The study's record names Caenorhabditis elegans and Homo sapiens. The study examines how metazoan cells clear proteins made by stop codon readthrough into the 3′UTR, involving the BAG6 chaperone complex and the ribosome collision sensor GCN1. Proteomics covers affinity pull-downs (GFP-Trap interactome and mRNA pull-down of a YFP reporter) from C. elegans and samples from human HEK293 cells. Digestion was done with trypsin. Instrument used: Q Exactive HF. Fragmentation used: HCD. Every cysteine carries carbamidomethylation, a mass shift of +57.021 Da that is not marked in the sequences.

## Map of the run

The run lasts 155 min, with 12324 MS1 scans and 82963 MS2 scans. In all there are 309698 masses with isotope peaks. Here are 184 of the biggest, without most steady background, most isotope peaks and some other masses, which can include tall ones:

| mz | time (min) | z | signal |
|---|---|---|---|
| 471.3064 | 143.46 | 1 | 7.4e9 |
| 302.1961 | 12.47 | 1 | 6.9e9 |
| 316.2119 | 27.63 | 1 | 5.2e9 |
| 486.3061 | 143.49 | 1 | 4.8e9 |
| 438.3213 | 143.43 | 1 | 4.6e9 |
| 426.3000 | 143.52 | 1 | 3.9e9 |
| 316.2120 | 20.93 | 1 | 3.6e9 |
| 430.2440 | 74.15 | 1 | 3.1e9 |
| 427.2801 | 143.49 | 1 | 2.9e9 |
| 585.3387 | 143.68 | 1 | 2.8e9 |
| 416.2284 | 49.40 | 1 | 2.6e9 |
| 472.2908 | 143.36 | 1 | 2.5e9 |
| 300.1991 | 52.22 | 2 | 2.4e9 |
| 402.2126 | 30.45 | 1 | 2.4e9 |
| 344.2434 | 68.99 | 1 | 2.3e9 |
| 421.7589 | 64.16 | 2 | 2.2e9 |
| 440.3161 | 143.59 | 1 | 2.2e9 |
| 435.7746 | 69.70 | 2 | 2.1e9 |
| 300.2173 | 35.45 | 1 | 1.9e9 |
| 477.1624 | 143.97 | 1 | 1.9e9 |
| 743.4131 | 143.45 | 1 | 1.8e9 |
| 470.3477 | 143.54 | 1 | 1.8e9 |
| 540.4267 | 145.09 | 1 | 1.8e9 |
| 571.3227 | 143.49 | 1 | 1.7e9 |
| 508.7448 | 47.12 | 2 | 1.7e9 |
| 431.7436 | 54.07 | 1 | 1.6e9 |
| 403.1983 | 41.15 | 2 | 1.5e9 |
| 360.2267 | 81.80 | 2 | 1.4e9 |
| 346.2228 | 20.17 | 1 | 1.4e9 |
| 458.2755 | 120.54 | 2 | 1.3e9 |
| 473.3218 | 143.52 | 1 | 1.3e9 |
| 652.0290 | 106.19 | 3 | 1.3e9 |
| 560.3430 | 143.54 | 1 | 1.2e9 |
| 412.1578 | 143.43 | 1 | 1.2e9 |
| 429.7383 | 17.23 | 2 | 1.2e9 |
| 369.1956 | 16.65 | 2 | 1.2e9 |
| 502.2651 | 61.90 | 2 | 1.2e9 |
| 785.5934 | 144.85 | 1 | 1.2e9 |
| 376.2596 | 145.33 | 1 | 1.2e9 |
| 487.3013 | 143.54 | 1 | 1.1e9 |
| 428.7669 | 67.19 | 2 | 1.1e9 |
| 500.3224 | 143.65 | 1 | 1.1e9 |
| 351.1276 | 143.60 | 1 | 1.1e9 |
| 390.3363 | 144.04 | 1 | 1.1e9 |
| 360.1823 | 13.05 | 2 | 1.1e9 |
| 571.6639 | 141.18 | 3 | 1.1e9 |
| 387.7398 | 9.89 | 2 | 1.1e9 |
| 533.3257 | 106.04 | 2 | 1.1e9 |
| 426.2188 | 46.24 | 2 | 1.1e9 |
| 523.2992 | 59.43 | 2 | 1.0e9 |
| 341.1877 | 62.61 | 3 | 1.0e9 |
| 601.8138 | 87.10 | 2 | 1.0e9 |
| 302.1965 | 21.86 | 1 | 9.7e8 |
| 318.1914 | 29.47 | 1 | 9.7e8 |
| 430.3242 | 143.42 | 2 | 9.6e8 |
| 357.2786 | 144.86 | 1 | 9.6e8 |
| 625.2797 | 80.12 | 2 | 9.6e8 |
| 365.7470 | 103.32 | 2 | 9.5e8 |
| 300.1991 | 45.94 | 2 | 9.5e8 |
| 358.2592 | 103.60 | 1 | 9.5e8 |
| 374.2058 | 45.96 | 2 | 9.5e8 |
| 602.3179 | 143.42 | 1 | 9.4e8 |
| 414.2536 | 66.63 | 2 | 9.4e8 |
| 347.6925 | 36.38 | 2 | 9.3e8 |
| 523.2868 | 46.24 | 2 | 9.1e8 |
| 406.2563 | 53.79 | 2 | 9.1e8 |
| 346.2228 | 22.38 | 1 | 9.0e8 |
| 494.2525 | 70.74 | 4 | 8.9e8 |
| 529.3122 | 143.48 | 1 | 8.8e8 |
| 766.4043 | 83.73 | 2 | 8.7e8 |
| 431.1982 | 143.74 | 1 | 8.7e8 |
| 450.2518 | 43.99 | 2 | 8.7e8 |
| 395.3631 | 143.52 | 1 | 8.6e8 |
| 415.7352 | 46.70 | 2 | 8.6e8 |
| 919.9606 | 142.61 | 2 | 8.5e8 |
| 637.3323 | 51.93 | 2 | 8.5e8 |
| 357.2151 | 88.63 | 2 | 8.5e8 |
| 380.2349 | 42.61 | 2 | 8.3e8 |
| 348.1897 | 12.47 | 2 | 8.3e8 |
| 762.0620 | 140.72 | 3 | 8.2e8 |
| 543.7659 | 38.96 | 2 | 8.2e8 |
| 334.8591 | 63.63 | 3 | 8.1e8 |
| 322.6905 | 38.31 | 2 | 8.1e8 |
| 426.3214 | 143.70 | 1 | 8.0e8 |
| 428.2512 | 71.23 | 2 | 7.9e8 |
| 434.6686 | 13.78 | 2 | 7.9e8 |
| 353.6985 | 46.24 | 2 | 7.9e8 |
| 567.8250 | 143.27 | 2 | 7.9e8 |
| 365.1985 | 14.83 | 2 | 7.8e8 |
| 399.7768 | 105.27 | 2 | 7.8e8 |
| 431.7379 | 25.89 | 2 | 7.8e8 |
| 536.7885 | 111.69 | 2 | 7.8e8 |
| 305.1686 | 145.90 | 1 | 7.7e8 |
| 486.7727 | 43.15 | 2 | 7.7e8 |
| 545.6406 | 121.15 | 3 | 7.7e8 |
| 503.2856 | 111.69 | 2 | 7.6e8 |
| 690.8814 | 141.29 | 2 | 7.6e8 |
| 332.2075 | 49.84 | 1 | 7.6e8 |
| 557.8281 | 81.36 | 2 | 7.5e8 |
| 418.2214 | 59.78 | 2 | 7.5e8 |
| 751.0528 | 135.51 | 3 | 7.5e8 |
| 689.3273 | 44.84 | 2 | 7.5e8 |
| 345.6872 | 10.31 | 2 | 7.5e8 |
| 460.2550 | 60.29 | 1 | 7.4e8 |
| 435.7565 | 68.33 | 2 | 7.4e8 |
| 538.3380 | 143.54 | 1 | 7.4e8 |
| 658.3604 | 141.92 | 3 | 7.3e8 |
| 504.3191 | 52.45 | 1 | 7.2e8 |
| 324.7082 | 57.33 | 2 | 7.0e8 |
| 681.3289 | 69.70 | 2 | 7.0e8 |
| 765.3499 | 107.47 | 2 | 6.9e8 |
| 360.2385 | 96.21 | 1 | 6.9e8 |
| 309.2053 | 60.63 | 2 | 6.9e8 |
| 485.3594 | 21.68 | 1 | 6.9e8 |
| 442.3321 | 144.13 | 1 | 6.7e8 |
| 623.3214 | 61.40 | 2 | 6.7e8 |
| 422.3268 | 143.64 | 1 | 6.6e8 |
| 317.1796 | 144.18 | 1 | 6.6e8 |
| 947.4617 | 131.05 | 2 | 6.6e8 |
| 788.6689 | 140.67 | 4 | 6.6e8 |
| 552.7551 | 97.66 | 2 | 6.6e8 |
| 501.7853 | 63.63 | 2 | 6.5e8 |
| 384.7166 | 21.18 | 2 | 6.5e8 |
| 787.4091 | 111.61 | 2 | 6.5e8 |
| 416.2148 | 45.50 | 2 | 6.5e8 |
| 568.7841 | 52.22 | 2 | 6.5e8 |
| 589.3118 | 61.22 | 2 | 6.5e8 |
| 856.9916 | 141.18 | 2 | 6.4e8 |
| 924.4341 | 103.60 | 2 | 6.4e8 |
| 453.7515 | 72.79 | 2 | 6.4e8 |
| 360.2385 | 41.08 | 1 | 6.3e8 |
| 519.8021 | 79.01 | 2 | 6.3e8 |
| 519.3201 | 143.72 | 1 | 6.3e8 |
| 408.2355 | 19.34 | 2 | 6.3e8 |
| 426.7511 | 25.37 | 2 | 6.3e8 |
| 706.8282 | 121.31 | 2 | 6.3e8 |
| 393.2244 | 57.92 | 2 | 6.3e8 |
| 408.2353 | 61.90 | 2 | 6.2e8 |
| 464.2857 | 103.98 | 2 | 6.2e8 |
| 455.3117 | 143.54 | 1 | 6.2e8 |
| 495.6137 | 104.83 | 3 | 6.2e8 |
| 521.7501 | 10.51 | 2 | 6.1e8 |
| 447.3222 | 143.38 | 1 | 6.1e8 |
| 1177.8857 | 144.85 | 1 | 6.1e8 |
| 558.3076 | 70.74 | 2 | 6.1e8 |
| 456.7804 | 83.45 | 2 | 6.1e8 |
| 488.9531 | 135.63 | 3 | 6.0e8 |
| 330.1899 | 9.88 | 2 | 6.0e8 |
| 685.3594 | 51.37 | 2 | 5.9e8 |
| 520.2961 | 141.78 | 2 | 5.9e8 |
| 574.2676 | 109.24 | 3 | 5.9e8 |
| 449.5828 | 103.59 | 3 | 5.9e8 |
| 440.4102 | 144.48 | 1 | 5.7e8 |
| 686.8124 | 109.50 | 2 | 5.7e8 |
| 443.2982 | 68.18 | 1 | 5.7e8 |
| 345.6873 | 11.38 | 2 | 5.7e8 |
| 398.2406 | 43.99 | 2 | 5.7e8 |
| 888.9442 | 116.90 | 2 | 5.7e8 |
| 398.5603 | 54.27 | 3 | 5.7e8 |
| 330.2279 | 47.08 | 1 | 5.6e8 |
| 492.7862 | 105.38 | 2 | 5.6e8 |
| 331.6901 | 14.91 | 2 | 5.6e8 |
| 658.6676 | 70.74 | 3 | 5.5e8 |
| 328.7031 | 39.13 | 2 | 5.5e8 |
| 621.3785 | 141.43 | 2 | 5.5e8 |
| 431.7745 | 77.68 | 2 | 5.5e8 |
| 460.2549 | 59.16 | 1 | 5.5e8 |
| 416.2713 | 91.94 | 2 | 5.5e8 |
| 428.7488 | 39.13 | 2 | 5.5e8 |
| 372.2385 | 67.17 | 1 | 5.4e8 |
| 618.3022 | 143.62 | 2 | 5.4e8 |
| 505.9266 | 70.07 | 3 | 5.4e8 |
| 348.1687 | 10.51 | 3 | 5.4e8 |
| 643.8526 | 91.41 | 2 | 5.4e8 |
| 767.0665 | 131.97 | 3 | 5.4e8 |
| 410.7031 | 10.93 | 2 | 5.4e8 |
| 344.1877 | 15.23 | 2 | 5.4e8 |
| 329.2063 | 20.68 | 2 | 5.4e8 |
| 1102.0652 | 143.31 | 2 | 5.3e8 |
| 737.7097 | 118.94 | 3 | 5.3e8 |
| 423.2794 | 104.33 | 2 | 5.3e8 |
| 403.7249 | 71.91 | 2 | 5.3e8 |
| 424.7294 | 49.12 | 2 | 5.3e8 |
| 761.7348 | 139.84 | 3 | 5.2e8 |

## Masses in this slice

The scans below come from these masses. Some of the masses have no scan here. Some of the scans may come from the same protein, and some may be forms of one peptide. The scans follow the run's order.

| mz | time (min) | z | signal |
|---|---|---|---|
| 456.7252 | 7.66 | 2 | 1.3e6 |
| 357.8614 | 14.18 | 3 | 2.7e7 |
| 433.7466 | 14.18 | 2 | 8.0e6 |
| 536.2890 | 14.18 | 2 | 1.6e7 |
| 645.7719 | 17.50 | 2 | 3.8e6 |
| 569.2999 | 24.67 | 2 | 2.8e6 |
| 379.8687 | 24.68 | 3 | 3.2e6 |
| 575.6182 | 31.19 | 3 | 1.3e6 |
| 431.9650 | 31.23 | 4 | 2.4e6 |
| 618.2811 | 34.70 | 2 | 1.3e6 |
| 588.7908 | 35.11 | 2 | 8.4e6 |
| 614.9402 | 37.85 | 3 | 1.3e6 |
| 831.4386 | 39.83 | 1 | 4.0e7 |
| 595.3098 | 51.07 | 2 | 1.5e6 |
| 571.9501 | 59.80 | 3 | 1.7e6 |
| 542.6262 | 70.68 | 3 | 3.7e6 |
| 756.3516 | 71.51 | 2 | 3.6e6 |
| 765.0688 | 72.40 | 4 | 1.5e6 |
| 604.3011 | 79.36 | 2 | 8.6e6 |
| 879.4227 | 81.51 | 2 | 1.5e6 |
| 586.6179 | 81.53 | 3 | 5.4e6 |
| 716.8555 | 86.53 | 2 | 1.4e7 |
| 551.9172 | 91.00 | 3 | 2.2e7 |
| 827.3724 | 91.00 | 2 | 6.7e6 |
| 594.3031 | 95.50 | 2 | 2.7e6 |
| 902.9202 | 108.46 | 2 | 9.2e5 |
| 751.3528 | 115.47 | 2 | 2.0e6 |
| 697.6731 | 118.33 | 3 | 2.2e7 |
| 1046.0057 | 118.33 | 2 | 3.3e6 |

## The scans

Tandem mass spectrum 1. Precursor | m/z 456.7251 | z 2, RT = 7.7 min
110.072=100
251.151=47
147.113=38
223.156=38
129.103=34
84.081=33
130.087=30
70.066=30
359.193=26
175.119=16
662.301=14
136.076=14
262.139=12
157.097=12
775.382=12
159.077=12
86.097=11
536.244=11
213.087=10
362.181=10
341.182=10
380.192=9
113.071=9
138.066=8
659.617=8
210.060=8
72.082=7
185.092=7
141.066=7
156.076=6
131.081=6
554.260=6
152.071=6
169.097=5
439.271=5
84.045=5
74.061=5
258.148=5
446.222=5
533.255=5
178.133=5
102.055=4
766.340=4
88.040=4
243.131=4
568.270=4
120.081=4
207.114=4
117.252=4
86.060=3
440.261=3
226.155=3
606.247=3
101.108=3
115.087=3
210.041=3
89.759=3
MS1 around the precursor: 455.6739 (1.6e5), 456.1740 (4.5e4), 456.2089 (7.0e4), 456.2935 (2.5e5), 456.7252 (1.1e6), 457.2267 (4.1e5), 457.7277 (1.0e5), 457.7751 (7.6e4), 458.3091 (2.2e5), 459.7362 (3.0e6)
Ranking: {"HLESSPDK": 0.99}
Source protein: glutathione transferase (gst-20, G5EC71)
Matched peaks:
  70.066 immonium P
  84.045 immonium E-H2O
  84.081 immonium K-NH3
  86.097 immonium L/I
  88.040 immonium D
  101.108 immonium K
  102.055 immonium E
  110.072 immonium H
  129.103 y1-H2O
  130.087 y1-NH3
  147.113 y1
  157.097 int SP-CO
  185.092 int SP
  213.087 int PD
  223.156 a2
  251.151 b2
  262.139 y2
  341.182 y3-H2O
  359.193 y3
  362.181 b3-H2O
  380.192 b3
  446.222 y4
  533.255 y5
  536.244 b5-H2O
  554.260 b5
  662.301 y6
  766.340 b7
  775.382 y7

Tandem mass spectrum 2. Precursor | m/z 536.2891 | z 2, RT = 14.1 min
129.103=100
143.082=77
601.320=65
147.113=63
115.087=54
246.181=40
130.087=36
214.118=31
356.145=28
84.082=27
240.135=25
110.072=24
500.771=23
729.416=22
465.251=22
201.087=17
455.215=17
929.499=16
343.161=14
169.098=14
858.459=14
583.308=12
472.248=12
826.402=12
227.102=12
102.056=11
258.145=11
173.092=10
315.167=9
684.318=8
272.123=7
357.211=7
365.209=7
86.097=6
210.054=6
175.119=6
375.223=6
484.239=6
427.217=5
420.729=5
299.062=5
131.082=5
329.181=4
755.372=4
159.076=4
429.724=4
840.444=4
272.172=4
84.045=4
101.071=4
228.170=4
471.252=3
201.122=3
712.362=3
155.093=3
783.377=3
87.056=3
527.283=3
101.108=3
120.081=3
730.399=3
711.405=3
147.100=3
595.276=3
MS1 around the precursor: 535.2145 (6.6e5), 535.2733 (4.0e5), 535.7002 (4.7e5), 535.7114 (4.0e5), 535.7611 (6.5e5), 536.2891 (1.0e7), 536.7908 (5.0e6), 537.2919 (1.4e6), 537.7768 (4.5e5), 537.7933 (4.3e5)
Ranking: {"AAAEKPEEVK": 0.99}
Source protein: Lysophospholipid acyltransferase 5 (mboa-6, O01925)
Matched peaks:
  84.045 immonium E-H2O
  84.082 immonium K-NH3
  101.108 immonium K
  102.056 immonium E
  115.087 a2
  129.103 y1-H2O
  130.087 y1-NH3
  143.082 b2
  147.113 y1
  173.092 int AE-CO
  201.087 int AE
  214.118 b3
  227.102 int PE
  228.170 y2-H2O
  240.135 int EK-H2O
  246.181 y2
  258.145 int EK
  272.123 int AAE
  315.167 a4
  329.181 int AEK
  343.161 b4
  356.145 int PEE
  357.211 y3-H2O
  365.209 y6²⁺
  375.223 y3
  420.729 y7-H2O²⁺
  455.215 int PEEV
  465.251 y8²⁺
  471.252 b5
  484.239 int EKPE
  500.771 y9²⁺
  527.283 precursor-H2O²⁺
  583.308 y5-H2O
  601.320 y5
  711.405 y6-H2O
  729.416 y6
  826.402 b8
  840.444 y7-H2O
  858.459 y7
  929.499 y8

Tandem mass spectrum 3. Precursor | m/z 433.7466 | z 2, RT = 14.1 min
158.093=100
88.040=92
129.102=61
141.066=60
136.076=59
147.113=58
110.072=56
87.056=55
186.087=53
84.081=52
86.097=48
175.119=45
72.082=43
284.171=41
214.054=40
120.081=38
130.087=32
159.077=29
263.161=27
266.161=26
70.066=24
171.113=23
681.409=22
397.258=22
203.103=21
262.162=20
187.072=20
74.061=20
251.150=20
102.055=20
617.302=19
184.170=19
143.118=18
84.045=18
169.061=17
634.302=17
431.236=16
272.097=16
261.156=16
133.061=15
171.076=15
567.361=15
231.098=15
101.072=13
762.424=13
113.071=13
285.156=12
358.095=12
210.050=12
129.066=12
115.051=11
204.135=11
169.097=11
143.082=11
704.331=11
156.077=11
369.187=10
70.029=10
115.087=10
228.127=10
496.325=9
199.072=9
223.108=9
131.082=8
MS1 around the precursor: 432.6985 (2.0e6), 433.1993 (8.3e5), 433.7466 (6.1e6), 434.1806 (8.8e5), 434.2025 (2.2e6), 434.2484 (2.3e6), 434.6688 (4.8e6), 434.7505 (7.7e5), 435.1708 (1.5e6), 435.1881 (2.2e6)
Ranking: {"NANAVLHK": 0.99}
Source protein: Protein let-418 (let-418, G5EBZ4)
Matched peaks:
  72.082 immonium V
  84.081 immonium K-NH3
  86.097 immonium L/I
  87.056 a1
  110.072 immonium H
  129.102 y1-H2O
  130.087 y1-NH3
  147.113 y1
  158.093 a2
  169.061 b2-NH3
  186.087 b2
  266.161 y2-H2O
  284.171 y2
  285.156 int NAV
  397.258 y3
  496.325 y4
  567.361 y5
  681.409 y6

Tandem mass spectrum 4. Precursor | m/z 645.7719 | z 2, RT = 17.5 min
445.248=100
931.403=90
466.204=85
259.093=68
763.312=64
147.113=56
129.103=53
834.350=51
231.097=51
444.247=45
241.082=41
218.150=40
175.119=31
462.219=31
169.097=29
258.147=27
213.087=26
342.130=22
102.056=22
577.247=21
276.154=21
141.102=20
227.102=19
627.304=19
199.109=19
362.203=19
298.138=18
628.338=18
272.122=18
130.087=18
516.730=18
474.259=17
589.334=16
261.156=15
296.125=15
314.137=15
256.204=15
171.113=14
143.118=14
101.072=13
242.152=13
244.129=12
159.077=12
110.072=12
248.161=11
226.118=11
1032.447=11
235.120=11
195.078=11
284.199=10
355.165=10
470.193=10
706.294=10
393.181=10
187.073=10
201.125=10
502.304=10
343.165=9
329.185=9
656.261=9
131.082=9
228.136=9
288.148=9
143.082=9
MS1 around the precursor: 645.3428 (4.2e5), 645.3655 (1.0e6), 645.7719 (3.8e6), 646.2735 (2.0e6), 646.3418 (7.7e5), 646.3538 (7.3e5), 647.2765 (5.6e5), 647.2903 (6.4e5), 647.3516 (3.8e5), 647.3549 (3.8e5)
Ranking: {"EETPAGEDGEEK": 0.99}
Source protein: Protein let-418 (let-418, G5EBZ4)
Matched peaks:
  102.056 a1
  129.103 y1-H2O
  130.087 y1-NH3
  141.102 int PA-CO
  147.113 y1
  159.077 int GE-CO
  169.097 int PA
  171.113 int TP-CO
  187.073 int GE
  199.109 int TP
  226.118 int PAG
  231.097 a2
  241.082 b2-H2O
  258.147 y2-H2O
  259.093 b2
  276.154 y2
  342.130 b3-H2O
  355.165 int PAGE
  462.219 y4
  466.204 y9²⁺
  516.730 y10²⁺
  577.247 y5
  706.294 y6
  763.312 y7
  834.350 y8
  931.403 y9
  1032.447 y10

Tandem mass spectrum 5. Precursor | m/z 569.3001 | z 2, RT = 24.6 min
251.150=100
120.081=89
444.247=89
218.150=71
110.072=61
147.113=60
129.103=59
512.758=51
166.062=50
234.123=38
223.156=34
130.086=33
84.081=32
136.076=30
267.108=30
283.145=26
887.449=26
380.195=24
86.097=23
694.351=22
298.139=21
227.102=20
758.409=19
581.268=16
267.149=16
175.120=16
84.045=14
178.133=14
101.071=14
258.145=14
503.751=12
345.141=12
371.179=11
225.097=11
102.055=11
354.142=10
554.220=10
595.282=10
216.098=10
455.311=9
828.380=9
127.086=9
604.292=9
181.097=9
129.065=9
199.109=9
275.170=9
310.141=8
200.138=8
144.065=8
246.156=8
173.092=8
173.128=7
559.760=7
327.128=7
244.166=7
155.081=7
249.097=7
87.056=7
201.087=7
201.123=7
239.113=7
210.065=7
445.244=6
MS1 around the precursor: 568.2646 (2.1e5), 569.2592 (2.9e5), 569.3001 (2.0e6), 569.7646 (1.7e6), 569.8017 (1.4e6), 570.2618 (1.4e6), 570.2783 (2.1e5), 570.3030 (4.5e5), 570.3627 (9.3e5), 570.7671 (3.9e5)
Ranking: {"LHETNVPEAK": 0.99}
Source protein: Phospholipid/glycerol acyltransferase domain-containing protein (acl-5, Q21812)
Matched peaks:
  84.045 immonium E-H2O
  84.081 immonium K-NH3
  86.097 immonium L/I
  87.056 immonium N
  102.055 immonium E
  110.072 immonium H
  129.103 y1-H2O
  130.086 y1-NH3
  147.113 y1
  173.092 int EA-CO
  199.109 int PE-CO
  200.138 y2-H2O
  201.087 int EA
  201.123 y2-NH3
  216.098 int TN
  218.150 y2
  223.156 a2
  227.102 int PE
  239.113 int HE-CO
  249.097 int HE-H2O
  251.150 b2
  267.108 int HE
  298.139 int PEA
  327.128 int ETN-H2O
  345.141 int ETN
  380.195 b3
  444.247 y4
  503.751 y9-H2O²⁺
  512.758 y9²⁺
  595.282 b5
  694.351 b6
  758.409 y7
  887.449 y8

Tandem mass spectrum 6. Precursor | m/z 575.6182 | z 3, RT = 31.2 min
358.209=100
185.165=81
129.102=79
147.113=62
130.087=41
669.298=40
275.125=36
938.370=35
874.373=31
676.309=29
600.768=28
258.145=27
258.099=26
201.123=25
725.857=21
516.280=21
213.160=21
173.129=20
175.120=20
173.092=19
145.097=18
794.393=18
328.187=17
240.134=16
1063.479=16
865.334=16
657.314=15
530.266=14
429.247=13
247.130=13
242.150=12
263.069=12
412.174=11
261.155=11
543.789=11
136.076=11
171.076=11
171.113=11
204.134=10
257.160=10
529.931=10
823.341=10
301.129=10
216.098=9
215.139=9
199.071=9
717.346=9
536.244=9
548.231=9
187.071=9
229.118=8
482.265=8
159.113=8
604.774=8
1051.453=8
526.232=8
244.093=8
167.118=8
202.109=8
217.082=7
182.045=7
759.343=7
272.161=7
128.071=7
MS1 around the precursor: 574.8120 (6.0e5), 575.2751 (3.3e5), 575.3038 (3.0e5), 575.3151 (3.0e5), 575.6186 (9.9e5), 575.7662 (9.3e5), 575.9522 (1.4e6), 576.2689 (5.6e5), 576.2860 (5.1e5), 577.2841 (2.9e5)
Ranking: {"HHYEQDREIELQK": 0.99}
Source protein: Protein let-418 (let-418, G5EBZ4)
Matched peaks:
  129.102 y1-H2O
  130.087 y1-NH3
  136.076 immonium Y
  147.113 y1
  247.130 a2
  257.160 y2-H2O
  258.145 y2-NH3
  275.125 b2
  529.931 y12³⁺
  530.266 y12³⁺ iso1
  548.231 b8²⁺
  604.774 b9²⁺
  669.298 b10²⁺
  717.346 y11-NH3²⁺
  725.857 y11²⁺
  794.393 y12²⁺

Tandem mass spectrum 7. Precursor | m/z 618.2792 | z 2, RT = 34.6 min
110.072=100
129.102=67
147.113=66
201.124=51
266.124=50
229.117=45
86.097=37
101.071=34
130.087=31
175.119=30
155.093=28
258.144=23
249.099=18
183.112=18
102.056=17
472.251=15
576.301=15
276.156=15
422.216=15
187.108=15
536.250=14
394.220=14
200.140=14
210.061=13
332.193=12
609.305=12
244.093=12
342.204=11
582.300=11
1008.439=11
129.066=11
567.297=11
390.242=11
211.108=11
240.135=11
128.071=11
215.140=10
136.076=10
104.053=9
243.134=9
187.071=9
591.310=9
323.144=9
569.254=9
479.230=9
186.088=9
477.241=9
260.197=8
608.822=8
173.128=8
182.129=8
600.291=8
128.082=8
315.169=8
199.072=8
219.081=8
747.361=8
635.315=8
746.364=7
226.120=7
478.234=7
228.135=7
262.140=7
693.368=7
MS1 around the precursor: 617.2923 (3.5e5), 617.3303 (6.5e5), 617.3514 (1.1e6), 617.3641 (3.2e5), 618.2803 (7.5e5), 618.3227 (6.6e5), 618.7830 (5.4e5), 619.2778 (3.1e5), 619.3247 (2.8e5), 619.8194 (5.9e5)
Ranking: unassigned

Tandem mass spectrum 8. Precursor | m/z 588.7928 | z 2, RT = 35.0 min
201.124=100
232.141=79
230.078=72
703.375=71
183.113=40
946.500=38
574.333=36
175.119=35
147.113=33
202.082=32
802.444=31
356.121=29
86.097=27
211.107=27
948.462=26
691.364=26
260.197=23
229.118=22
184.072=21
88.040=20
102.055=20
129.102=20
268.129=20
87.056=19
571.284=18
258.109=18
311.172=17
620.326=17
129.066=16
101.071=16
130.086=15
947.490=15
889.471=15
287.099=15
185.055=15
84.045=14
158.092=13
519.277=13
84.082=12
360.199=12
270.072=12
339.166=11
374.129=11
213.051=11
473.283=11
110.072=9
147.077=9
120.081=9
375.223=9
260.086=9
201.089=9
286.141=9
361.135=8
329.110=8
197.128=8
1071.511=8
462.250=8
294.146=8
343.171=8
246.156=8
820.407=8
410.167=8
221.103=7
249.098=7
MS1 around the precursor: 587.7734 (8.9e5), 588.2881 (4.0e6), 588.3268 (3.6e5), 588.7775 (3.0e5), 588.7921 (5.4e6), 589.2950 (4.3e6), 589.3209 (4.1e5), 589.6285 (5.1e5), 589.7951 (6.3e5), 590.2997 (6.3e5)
Ranking: {"EVGAEATGSDIK": 0.99}
Source protein: Protein let-418 (let-418, G5EBZ4)
Matched peaks:
  84.045 immonium E-H2O
  84.082 immonium K-NH3
  86.097 immonium L/I
  88.040 immonium D
  102.055 a1
  129.102 y1-H2O
  130.086 y1-NH3
  147.113 y1
  201.124 a2
  211.107 b2-H2O
  229.118 b2
  258.109 int GAE
  260.086 int GSD
  260.197 y2
  268.129 b3-H2O
  286.141 b3
  339.166 b4-H2O
  361.135 int TGSD
  375.223 y3
  462.250 y4
  519.277 y5
  620.326 y6
  691.364 y7
  820.407 y8
  948.462 y10

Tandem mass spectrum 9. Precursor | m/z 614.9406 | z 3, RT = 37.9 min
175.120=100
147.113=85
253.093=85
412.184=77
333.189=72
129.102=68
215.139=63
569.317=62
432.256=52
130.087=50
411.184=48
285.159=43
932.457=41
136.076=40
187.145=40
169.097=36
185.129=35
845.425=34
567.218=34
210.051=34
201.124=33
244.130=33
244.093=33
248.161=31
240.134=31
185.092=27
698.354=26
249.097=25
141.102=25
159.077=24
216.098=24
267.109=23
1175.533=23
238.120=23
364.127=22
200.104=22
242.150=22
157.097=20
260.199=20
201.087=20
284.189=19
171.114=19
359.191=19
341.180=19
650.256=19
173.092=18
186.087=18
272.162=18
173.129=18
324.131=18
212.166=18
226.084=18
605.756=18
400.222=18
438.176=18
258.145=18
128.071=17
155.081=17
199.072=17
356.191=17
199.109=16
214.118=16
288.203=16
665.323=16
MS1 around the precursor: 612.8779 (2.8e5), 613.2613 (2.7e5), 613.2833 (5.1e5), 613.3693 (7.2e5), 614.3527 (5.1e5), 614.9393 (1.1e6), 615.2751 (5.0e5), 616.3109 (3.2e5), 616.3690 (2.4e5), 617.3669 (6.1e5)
Ranking: {"HDANETNESFEHVASR": 0.99}
Source protein: Autophagy-related protein 2 (atg-2, Q21480)
Matched peaks:
  175.120 y1
  240.134 int VAS-H2O
  253.093 b2
  258.145 int VAS
  285.159 y5²⁺
  324.131 b3
  333.189 y3
  432.256 y4
  438.176 b4
  567.218 b5
  569.317 y5
  650.256 b6-H2O
  698.354 y6
  845.425 y7
  932.457 y8
  1175.533 y10

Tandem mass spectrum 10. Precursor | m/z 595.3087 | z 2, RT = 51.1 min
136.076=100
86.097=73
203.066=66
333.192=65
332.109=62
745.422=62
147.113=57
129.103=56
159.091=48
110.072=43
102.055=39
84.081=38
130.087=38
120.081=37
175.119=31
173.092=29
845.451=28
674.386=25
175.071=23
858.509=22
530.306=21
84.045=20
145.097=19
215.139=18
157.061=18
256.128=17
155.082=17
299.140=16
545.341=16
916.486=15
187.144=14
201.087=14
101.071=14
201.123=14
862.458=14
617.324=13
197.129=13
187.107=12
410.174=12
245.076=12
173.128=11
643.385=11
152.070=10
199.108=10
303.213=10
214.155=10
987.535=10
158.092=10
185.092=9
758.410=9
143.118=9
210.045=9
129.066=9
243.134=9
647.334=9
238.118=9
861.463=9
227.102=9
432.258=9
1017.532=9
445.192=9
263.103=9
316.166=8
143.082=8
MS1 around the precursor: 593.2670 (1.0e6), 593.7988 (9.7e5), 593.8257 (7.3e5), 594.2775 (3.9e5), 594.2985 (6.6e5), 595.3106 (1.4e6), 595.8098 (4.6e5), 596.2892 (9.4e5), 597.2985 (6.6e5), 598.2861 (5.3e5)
Ranking: {"SDELAEIERK": 0.99}
Source protein: Myosin motor domain-containing protein (hum-8, U4PBY2)
Matched peaks:
  84.045 immonium E-H2O
  84.081 immonium K-NH3
  86.097 immonium L/I
  102.055 immonium E
  129.103 y1-H2O
  130.087 y1-NH3
  147.113 y1
  175.071 a2
  203.066 b2
  303.213 y2
  332.109 b3
  432.258 y3
  445.192 b4
  545.341 y4
  674.386 y5
  745.422 y6
  858.509 y7
  987.535 y8

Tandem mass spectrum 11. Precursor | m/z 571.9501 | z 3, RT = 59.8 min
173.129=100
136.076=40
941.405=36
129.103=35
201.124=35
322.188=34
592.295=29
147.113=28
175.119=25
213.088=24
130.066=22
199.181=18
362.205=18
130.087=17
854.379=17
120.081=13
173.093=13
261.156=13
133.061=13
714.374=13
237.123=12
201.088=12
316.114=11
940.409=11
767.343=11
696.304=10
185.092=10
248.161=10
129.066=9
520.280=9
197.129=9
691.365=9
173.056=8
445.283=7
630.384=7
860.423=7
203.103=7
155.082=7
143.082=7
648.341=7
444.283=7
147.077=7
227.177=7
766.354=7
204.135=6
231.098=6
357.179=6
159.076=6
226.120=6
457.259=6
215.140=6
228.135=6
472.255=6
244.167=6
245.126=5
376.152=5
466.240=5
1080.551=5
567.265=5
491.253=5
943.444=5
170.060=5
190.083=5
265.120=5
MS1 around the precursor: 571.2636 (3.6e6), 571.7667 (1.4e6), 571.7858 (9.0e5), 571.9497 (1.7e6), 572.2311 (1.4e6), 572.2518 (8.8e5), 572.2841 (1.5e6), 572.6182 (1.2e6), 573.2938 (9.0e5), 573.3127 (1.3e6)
Ranking: {"KYEVQPDYVTETGGK": 0.99}
Source protein: Protein let-418 (let-418, G5EBZ4)
Matched peaks:
  129.103 y1-H2O
  130.087 y1-NH3
  136.076 immonium Y
  147.113 y1
  173.093 y4-NH3²⁺
  204.135 y2
  237.123 y5-H2O²⁺
  261.156 y3
  357.179 int EVQ
  362.205 y4
  376.152 int PDY
  491.253 y5
  520.280 b4
  592.295 y6
  648.341 b5
  691.365 y7
  860.423 b7

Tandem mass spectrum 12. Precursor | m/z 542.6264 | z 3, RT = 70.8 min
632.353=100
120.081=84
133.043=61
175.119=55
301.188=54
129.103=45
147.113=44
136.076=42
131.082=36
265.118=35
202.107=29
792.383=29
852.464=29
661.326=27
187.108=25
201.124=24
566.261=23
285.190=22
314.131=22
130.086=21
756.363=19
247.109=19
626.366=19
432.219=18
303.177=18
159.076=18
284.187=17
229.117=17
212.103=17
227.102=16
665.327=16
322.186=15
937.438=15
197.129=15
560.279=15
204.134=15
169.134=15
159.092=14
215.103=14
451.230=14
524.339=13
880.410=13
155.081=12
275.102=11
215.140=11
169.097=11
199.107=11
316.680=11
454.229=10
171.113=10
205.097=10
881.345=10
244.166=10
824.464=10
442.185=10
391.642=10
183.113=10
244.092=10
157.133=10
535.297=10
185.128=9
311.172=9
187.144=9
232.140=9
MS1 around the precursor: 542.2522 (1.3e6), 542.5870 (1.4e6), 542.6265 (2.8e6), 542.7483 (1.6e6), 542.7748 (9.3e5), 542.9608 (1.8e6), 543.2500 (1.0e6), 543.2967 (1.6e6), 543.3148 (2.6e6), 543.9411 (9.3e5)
Ranking: {"LNRELPEITQEGAR": 0.90}
Source protein: WD_REPEATS_REGION domain-containing protein (CELE_F46C5.9, G5EFD7)
Matched peaks:
  175.119 y1
  303.177 y3
  432.219 y4
  560.279 y5
  626.366 b5
  661.326 y6
  824.464 a7
  852.464 b7

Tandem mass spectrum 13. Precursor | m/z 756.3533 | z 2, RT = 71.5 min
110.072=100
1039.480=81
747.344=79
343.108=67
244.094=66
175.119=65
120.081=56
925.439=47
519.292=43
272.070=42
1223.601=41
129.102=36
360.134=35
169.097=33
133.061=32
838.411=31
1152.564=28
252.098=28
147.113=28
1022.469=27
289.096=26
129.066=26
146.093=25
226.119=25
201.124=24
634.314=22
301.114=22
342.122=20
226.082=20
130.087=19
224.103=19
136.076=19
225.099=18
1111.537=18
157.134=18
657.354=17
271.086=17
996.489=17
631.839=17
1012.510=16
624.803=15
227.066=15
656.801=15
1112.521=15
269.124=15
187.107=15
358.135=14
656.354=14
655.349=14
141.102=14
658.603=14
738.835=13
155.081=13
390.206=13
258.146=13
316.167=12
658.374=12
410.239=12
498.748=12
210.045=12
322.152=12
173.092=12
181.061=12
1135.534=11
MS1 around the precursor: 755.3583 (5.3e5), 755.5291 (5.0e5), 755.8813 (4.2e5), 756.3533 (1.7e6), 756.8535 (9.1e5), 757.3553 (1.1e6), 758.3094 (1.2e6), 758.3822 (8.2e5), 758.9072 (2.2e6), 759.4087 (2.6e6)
Ranking: {"QCAINSGFDTSGVR": 0.99}
Source protein: DB domain-containing protein (CELE_F55H12.4, P90889)
Matched peaks:
  120.081 immonium F
  175.119 y1
  271.086 b2-H2O
  272.070 b2-NH3
  289.096 b2
  342.122 b3-H2O
  343.108 b3-NH3
  360.134 b3
  519.292 y5
  634.314 y6
  747.344 precursor-H2O²⁺
  838.411 y8
  925.439 y9
  1039.480 y10
  1135.534 y11-NH3
  1152.564 y11
  1223.601 y12

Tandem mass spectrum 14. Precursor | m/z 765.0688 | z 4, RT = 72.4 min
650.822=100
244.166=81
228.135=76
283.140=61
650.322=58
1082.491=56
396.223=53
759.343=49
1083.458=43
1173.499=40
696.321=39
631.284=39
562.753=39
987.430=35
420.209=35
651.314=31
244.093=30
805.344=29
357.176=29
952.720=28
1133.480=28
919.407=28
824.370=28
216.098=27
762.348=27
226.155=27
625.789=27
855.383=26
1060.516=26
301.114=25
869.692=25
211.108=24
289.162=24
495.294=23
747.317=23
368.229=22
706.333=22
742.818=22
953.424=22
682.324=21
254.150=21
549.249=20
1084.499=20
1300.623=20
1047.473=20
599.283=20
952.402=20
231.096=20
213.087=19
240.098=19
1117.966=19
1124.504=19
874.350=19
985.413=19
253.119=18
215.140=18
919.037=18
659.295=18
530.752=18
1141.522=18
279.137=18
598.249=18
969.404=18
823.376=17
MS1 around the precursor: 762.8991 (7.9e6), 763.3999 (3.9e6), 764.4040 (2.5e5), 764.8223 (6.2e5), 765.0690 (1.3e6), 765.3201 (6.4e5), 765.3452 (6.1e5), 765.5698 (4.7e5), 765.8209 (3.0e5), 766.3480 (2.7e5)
Ranking: {"SNTEETCHQEMADYVHHLDHCAM[Oxidation]PK as its M+1 isotope": 0.80, "SNTEETCHQEMADYVHHLDH[Oxidation]CAMPK as its M+1 isotope": 0.10}
Source protein: Cytochrome b-c1 complex subunit 6 (CELE_T27E9.2, O45864)
Matched peaks for the leading candidate:
  226.155 y2-H2O
  244.166 y2
  530.752 y9-CH4SO²⁺
  562.753 y9²⁺
  599.283 y10-CH4SO²⁺
  631.284 y10²⁺
  762.348 y12²⁺
  823.376 y14-CH4SO²⁺
  855.383 y14²⁺
  874.350 y7
  952.402 y23³⁺
  953.424 y16-CH4SO²⁺
  985.413 y16²⁺
  987.430 y8
  1083.458 b18-NH3²⁺
  1117.966 y18²⁺
  1124.504 y9

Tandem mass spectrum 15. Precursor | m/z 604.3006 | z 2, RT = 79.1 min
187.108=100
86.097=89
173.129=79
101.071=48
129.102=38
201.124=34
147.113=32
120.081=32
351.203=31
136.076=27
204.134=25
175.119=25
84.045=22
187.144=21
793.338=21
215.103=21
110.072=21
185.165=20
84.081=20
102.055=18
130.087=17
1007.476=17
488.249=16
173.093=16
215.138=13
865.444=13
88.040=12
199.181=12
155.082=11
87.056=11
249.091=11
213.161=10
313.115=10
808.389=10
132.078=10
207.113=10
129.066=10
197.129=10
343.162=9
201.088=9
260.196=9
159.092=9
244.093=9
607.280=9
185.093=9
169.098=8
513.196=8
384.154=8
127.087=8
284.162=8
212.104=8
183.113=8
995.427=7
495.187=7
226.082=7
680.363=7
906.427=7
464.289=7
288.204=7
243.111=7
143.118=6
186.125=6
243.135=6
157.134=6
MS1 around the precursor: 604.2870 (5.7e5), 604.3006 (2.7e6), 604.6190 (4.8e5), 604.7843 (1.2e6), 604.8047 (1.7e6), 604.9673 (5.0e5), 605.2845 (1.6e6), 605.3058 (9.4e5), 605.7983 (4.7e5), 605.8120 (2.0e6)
Ranking: {"DVQANDTLFGK": 0.99}
Source protein: Histidine triad nucleotide-binding protein 1 (hint-1, P53795)
Matched peaks:
  84.045 immonium Q-NH3
  84.081 immonium K-NH3
  86.097 immonium L/I
  87.056 immonium N
  88.040 a1
  101.071 immonium Q
  120.081 immonium F
  129.102 y1-H2O
  130.087 y1-NH3
  147.113 y1
  186.125 y2-H2O
  187.108 a2
  204.134 y2
  215.103 b2
  343.162 b3
  351.203 y3
  464.289 y4
  488.249 y9-H2O²⁺
  680.363 y6
  865.444 y8

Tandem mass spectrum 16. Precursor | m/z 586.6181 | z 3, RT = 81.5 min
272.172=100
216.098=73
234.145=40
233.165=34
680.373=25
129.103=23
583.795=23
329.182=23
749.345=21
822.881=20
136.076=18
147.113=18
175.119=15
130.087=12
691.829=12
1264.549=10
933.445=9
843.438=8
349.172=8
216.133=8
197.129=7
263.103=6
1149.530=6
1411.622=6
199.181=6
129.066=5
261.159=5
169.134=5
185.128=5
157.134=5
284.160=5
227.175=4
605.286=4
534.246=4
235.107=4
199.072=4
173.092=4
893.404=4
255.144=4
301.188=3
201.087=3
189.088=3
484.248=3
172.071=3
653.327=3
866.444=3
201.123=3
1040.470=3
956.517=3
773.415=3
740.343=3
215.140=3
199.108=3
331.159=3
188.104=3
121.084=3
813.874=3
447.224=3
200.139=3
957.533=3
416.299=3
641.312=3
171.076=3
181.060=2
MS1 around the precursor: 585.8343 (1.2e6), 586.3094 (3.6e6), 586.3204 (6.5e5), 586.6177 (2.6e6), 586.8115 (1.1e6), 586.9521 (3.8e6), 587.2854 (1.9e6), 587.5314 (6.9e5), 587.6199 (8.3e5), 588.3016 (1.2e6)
Ranking: {"IFDTDIRYEAGQDSK": 0.99}
Source protein: WD_REPEATS_REGION domain-containing protein (CELE_F46C5.9, G5EFD7)
Matched peaks:
  129.103 y1-H2O
  130.087 y1-NH3
  136.076 immonium Y
  147.113 y1
  216.133 y2-H2O
  233.165 a2
  234.145 y2
  261.159 b2
  331.159 y3-H2O
  349.172 y3
  534.246 y5
  583.795 y10²⁺
  605.286 y6
  641.312 b11²⁺
  691.829 y12²⁺
  740.343 y13-H2O²⁺
  749.345 y13²⁺
  813.874 y14-H2O²⁺
  822.881 y14²⁺
  843.438 b7-H2O

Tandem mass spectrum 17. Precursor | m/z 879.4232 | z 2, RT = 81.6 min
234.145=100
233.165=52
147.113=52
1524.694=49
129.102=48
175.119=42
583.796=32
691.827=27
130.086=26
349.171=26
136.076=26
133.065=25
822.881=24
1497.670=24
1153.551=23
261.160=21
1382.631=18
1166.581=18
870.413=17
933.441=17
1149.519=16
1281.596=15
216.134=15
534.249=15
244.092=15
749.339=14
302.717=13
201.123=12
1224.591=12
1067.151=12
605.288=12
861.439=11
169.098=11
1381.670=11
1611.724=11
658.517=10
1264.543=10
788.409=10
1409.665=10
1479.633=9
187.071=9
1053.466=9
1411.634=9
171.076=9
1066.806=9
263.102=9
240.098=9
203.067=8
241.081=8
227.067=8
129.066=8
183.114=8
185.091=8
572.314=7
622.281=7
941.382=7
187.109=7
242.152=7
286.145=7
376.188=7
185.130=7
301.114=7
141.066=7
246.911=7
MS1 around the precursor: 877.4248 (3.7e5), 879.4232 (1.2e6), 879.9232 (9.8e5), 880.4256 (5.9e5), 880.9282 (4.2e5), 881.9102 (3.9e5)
Same neutral mass as scan 16, at another charge and at about the same time. Recurring here: that scan's y2, y3, y5, y6, y10²⁺, y12²⁺, y13²⁺ and y14²⁺.
Ranking: {"IFDTDIRYEAGQDSK": 0.99}
Source protein: WD_REPEATS_REGION domain-containing protein (CELE_F46C5.9, G5EFD7)
Matched peaks:
  129.066 int AG
  129.102 y1-H2O
  130.086 y1-NH3
  136.076 immonium Y
  147.113 y1
  203.067 int DS
  216.134 y2-H2O
  233.165 a2
  234.145 y2
  244.092 int QD
  261.160 b2
  263.102 int FD
  301.114 int GQD
  349.171 y3
  376.188 b3
  534.249 y5
  583.796 y10²⁺
  605.288 y6
  691.827 y12²⁺
  749.339 y13²⁺
  822.881 y14²⁺
  861.439 b7
  870.413 precursor-H2O²⁺
  1153.551 b9
  1166.581 y10
  1224.591 b10
  1281.596 b11
  1381.670 a12
  1382.631 y12
  1409.665 b12
  1497.670 y13
  1524.694 b13
  1611.724 b14

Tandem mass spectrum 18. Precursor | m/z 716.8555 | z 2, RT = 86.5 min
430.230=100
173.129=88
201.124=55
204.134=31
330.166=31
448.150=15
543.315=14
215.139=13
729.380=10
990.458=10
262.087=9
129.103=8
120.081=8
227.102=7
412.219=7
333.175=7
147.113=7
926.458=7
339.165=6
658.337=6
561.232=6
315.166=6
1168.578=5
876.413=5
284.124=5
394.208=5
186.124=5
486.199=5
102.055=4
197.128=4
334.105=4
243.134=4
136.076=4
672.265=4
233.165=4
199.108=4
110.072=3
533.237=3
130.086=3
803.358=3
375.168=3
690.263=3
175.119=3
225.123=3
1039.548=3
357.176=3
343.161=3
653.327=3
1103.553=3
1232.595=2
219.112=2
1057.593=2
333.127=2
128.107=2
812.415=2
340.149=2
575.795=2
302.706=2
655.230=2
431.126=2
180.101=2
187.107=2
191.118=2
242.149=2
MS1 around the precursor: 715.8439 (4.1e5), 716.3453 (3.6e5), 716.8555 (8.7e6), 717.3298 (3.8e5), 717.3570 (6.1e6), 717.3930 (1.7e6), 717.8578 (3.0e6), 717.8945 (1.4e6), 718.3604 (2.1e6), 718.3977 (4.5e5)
Ranking: {"SIEINM[Oxidation]ADIPEGK": 0.99}
Source protein: Cytochrome b-c1 complex subunit Rieske, mitochondrial (isp-1, O44512)
Matched peaks:
  102.055 immonium E
  129.103 y1-H2O
  130.086 y1-NH3
  147.113 y1
  173.129 a2
  186.124 y2-H2O
  187.107 y2-NH3
  199.108 int PE-CO
  201.124 b2
  204.134 y2
  215.139 int IE-CO
  225.123 int IE-H2O
  227.102 int PE
  243.134 int IE
  262.087 int NM[Oxidation]
  284.124 int PEG
  315.166 y3-H2O
  330.166 b3
  333.175 y3
  334.105 int M[Oxidation]AD
  339.165 int EIN-H2O
  357.176 int EIN
  375.168 int INM[Oxidation]
  412.219 y4-H2O
  430.230 y4
  448.150 int NM[Oxidation]AD
  543.315 y5
  658.337 y6
  729.380 y7
  812.415 y8-CH4SO
  876.413 y8
  926.458 y9-CH4SO
  990.458 y9
  1039.548 y10-CH4SO
  1168.578 y11-CH4SO

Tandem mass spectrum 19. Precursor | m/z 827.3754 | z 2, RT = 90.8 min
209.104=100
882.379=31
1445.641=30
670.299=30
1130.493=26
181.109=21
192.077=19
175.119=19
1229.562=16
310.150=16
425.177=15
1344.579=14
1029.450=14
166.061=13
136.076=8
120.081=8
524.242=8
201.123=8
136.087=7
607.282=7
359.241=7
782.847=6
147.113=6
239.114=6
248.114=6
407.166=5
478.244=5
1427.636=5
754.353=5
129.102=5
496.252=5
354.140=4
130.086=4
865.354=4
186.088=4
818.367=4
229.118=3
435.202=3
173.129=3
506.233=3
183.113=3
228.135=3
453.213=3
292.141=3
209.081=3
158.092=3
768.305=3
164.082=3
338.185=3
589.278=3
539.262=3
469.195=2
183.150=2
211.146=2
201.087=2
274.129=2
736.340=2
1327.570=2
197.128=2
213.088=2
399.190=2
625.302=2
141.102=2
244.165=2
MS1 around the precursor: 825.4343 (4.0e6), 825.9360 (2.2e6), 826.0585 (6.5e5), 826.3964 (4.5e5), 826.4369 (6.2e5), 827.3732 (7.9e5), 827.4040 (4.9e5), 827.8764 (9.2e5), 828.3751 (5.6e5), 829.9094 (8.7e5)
Ranking: {"AHTDVTFPDMSNYR": 0.99}
Source protein: Cytochrome b-c1 complex subunit Rieske, mitochondrial (isp-1, O44512)
Matched peaks:
  120.081 immonium F
  136.076 immonium Y
  158.092 y1-NH3
  173.129 int VT-CO
  175.119 y1
  181.109 a2
  183.113 int VT-H2O
  201.123 int VT
  209.104 b2
  213.088 int PD
  239.114 int HT
  292.141 b3-H2O
  310.150 b3
  338.185 y2
  354.140 int HTD
  407.166 b4-H2O
  425.177 b4
  435.202 y3-NH3
  453.213 int HTDV
  496.252 a5
  506.233 b5-H2O
  524.242 b5
  539.262 y4
  607.282 b6-H2O
  625.302 b6
  670.299 y5
  754.353 b7-H2O
  768.305 y6-NH3
  782.847 y13-H2O²⁺
  818.367 precursor-H2O²⁺
  865.354 y7-NH3
  882.379 y7
  1029.450 y8
  1130.493 y9
  1229.562 y10
  1327.570 y11-NH3
  1344.579 y11
  1427.636 y12-H2O
  1445.641 y12

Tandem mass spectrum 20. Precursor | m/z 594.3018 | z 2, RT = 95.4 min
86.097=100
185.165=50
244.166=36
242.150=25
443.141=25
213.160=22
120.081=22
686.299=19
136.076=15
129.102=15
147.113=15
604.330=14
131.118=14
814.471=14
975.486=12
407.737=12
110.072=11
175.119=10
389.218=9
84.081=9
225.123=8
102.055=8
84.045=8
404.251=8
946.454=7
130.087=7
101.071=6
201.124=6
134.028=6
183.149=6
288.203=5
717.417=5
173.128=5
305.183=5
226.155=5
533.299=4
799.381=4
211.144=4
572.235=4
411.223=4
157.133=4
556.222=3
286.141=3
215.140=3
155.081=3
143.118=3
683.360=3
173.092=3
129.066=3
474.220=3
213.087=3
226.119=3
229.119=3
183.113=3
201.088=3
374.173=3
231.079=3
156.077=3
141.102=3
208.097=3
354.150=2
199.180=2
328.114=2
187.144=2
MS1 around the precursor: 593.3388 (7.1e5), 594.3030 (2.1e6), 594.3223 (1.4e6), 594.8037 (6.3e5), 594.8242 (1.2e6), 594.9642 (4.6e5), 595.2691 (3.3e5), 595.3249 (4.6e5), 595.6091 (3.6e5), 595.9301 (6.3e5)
Ranking: {"IQFLPDDDPK": 0.99}
Source protein: K Homology domain-containing protein (fubl-3, Q9BLA0)
Matched peaks:
  84.045 immonium Q-NH3
  84.081 immonium K-NH3
  86.097 immonium L/I
  101.071 immonium Q
  120.081 immonium F
  129.102 y1-H2O
  130.087 y1-NH3
  147.113 y1
  183.149 int LP-CO
  211.144 int LP
  213.087 int PD
  225.123 b2-NH3
  226.155 y2-H2O
  242.150 b2
  244.166 y2
  328.114 int PDD
  389.218 b3
  443.141 int PDDD
  474.220 y4
  686.299 y6
  799.381 y7
  946.454 y8

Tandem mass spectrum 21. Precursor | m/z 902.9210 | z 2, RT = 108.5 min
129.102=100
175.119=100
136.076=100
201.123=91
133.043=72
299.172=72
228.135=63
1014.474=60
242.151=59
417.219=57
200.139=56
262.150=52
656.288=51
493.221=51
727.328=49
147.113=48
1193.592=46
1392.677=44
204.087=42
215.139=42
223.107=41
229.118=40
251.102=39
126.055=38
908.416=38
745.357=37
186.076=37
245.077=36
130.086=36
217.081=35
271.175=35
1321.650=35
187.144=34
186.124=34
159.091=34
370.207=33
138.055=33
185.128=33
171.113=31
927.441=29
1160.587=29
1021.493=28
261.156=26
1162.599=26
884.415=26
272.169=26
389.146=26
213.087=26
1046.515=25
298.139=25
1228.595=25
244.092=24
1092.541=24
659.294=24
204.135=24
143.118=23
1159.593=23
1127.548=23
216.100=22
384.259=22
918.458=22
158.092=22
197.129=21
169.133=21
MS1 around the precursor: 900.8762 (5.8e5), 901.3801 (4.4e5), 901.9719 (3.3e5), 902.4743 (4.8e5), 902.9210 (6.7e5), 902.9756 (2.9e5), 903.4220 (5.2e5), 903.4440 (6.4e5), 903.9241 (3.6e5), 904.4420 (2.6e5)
Ranking: {"DICSTTISSIAYSSDGK": 0.99}
Source protein: WD_REPEATS_REGION domain-containing protein (CELE_F46C5.9, G5EFD7)
Matched peaks:
  129.102 y1-H2O
  130.086 y1-NH3
  133.043 immonium C(cam)
  136.076 immonium Y
  147.113 y1
  186.124 y2-H2O
  201.123 a2
  204.135 y2
  229.118 b2
  389.146 b3
  493.221 y5
  656.288 y6
  727.328 y7
  927.441 y9
  1014.474 y10
  1127.548 y11
  1228.595 y12

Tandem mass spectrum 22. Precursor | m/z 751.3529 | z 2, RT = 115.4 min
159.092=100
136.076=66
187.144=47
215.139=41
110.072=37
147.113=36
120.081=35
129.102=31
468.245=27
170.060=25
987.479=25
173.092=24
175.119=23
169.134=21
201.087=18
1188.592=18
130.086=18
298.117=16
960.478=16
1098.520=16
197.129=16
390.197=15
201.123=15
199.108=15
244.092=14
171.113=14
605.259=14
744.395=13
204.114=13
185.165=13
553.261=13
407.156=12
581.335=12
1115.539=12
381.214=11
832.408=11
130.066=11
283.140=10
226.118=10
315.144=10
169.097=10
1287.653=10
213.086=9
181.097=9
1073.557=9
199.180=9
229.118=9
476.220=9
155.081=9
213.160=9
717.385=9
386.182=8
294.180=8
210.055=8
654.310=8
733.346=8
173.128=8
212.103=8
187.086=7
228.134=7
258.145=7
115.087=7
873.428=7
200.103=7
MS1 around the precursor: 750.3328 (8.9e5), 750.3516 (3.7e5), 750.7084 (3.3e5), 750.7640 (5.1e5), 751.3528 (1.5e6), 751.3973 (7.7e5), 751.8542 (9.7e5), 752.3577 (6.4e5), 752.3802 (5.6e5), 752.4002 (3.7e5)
Ranking: {"AEWQNEYLSSFK": 0.99}
Source protein: Protein let-418 (let-418, G5EBZ4)
Matched peaks:
  120.081 immonium F
  129.102 y1-H2O
  130.086 y1-NH3
  136.076 immonium Y
  147.113 y1
  159.092 immonium W
  173.092 a2
  201.087 b2
  294.180 y2
  381.214 y3
  407.156 int NEY
  468.245 y4
  581.335 y5
  744.395 y6
  873.428 y7
  987.479 y8
  1098.520 y9-NH3
  1115.539 y9
Probably co-isolated: TLVDLQDQLEATR/2 at m/z 751.40, with y1 175.119, b2 215.139, y6 717.385, y8 960.478, y9 1073.557, y10 1188.592, y11 1287.653

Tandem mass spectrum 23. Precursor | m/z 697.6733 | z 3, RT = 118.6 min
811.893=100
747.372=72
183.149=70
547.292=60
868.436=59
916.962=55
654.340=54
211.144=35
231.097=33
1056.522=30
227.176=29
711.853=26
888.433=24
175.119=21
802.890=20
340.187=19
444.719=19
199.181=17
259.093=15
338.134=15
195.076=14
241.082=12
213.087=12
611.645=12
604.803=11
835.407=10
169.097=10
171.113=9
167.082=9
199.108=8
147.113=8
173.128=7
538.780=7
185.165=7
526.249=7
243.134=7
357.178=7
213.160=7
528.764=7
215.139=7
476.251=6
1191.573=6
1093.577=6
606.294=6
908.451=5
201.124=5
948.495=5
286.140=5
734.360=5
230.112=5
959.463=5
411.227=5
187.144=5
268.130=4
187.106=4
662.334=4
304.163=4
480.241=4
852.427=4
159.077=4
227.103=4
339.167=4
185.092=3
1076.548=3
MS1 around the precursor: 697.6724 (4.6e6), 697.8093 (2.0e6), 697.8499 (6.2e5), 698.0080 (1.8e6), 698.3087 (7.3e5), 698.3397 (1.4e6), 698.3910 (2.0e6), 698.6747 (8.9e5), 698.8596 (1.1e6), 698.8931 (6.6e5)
Ranking: {"EEPLEADVDQLTQYRER": 0.99}
Source protein: Cytochrome b-c1 complex subunit 6 (CELE_T27E9.2, O45864)
Matched peaks:
  175.119 y1
  183.149 int PL-CO
  187.144 int LT-CO
  199.108 int EP-CO
  211.144 int PL
  215.139 int LT
  227.103 int EP
  230.112 int TQ
  231.097 a2
  241.082 b2-H2O
  243.134 int LE
  259.093 b2
  286.140 int ADV
  304.163 y2
  338.134 b3-H2O
  340.187 int EPL
  357.178 int DQL
  411.227 int PLEA
  526.249 int PLEAD
  538.780 y8-NH3²⁺
  547.292 y8²⁺
  604.803 y9²⁺
  611.645 y15³⁺
  654.340 y10²⁺
  711.853 y11²⁺
  734.360 y5-NH3
  747.372 y12²⁺
  802.890 y13-H2O²⁺
  811.893 y13²⁺
  835.407 y6-NH3
  852.427 y6
  868.436 y14²⁺
  908.451 y15-NH3²⁺
  916.962 y15²⁺
  948.495 y7-NH3
  1076.548 y8-NH3
  1093.577 y8
  1191.573 y9-NH3
Probably co-isolated: LLIPAPEGTDELK/2 at m/z 698.39, with y1 147.113, b2 227.176, y6 662.334, y8 888.433, y9 959.463, y10 1056.522

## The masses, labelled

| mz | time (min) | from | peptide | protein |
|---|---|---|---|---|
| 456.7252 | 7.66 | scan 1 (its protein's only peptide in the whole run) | HLESSPDK | gst-20 (rests on one peptide) |
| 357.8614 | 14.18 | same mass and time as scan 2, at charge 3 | AAAEKPEEVK | mboa-6 |
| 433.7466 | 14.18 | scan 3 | NANAVLHK | let-418 |
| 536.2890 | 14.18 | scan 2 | AAAEKPEEVK | mboa-6 |
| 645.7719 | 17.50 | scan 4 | EETPAGEDGEEK | let-418 |
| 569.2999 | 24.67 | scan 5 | LHETNVPEAK | acl-5 |
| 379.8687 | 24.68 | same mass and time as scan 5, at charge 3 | LHETNVPEAK | acl-5 |
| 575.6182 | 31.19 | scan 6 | HHYEQDREIELQK | let-418 |
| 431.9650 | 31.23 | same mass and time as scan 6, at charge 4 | HHYEQDREIELQK | let-418 |
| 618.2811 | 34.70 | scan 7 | unknown | - |
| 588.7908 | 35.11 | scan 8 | EVGAEATGSDIK | let-418 |
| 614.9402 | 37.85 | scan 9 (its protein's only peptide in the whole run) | HDANETNESFEHVASR | atg-2 (rests on one peptide) |
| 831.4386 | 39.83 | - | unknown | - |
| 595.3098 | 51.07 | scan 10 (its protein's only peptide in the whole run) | SDELAEIERK | hum-8 (rests on one peptide) |
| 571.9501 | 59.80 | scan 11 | KYEVQPDYVTETGGK | let-418 |
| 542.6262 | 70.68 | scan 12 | LNRELPEITQEGAR | WD_REPEATS_REGION domain-containing protein (G5EFD7) |
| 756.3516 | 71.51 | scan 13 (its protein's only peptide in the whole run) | QCAINSGFDTSGVR | DB domain-containing protein (P90889) (rests on one peptide) |
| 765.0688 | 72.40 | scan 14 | SNTEETCHQEMADYVHHLDHCAM[Oxidation]PK as its M+1 isotope (site uncertain) | Cytochrome b-c1 complex subunit 6 (O45864) |
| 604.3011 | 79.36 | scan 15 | DVQANDTLFGK | hint-1 |
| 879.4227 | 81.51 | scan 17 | IFDTDIRYEAGQDSK | WD_REPEATS_REGION domain-containing protein (G5EFD7) |
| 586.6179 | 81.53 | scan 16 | IFDTDIRYEAGQDSK | WD_REPEATS_REGION domain-containing protein (G5EFD7) |
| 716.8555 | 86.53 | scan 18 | SIEINM[Oxidation]ADIPEGK | isp-1 |
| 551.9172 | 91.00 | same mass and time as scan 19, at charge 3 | AHTDVTFPDMSNYR | isp-1 |
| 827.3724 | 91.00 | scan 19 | AHTDVTFPDMSNYR | isp-1 |
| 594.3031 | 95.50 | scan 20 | IQFLPDDDPK | fubl-3 |
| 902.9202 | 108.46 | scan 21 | DICSTTISSIAYSSDGK | WD_REPEATS_REGION domain-containing protein (G5EFD7) |
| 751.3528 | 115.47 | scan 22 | AEWQNEYLSSFK | let-418 |
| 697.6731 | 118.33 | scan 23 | EEPLEADVDQLTQYRER | Cytochrome b-c1 complex subunit 6 (O45864) |
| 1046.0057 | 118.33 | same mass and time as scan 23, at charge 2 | EEPLEADVDQLTQYRER | Cytochrome b-c1 complex subunit 6 (O45864) |

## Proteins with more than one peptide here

- Scans 3, 4, 6, 8, 11 and 22: 6 peptides of Protein let-418 (let-418, G5EBZ4). These scans cover residues 587-601, 1143-1166, 1207-1219, 1570-1581 and 1647-1654 of its 1829 residues.
- Scans 12, 16, 17 and 21: 3 peptides of WD_REPEATS_REGION domain-containing protein (CELE_F46C5.9, G5EFD7). These scans cover residues 309-323, 377-393 and 419-432 of its 451 residues.
- Scans 14 and 23: 2 peptides of Cytochrome b-c1 complex subunit 6 (CELE_T27E9.2, O45864). These scans cover residues 6-22 and 45-69 of its 75 residues.
- Scans 18 and 19: 2 peptides of Cytochrome b-c1 complex subunit Rieske, mitochondrial (isp-1, O44512). These scans cover residues 79-92 and 152-164 of its 276 residues.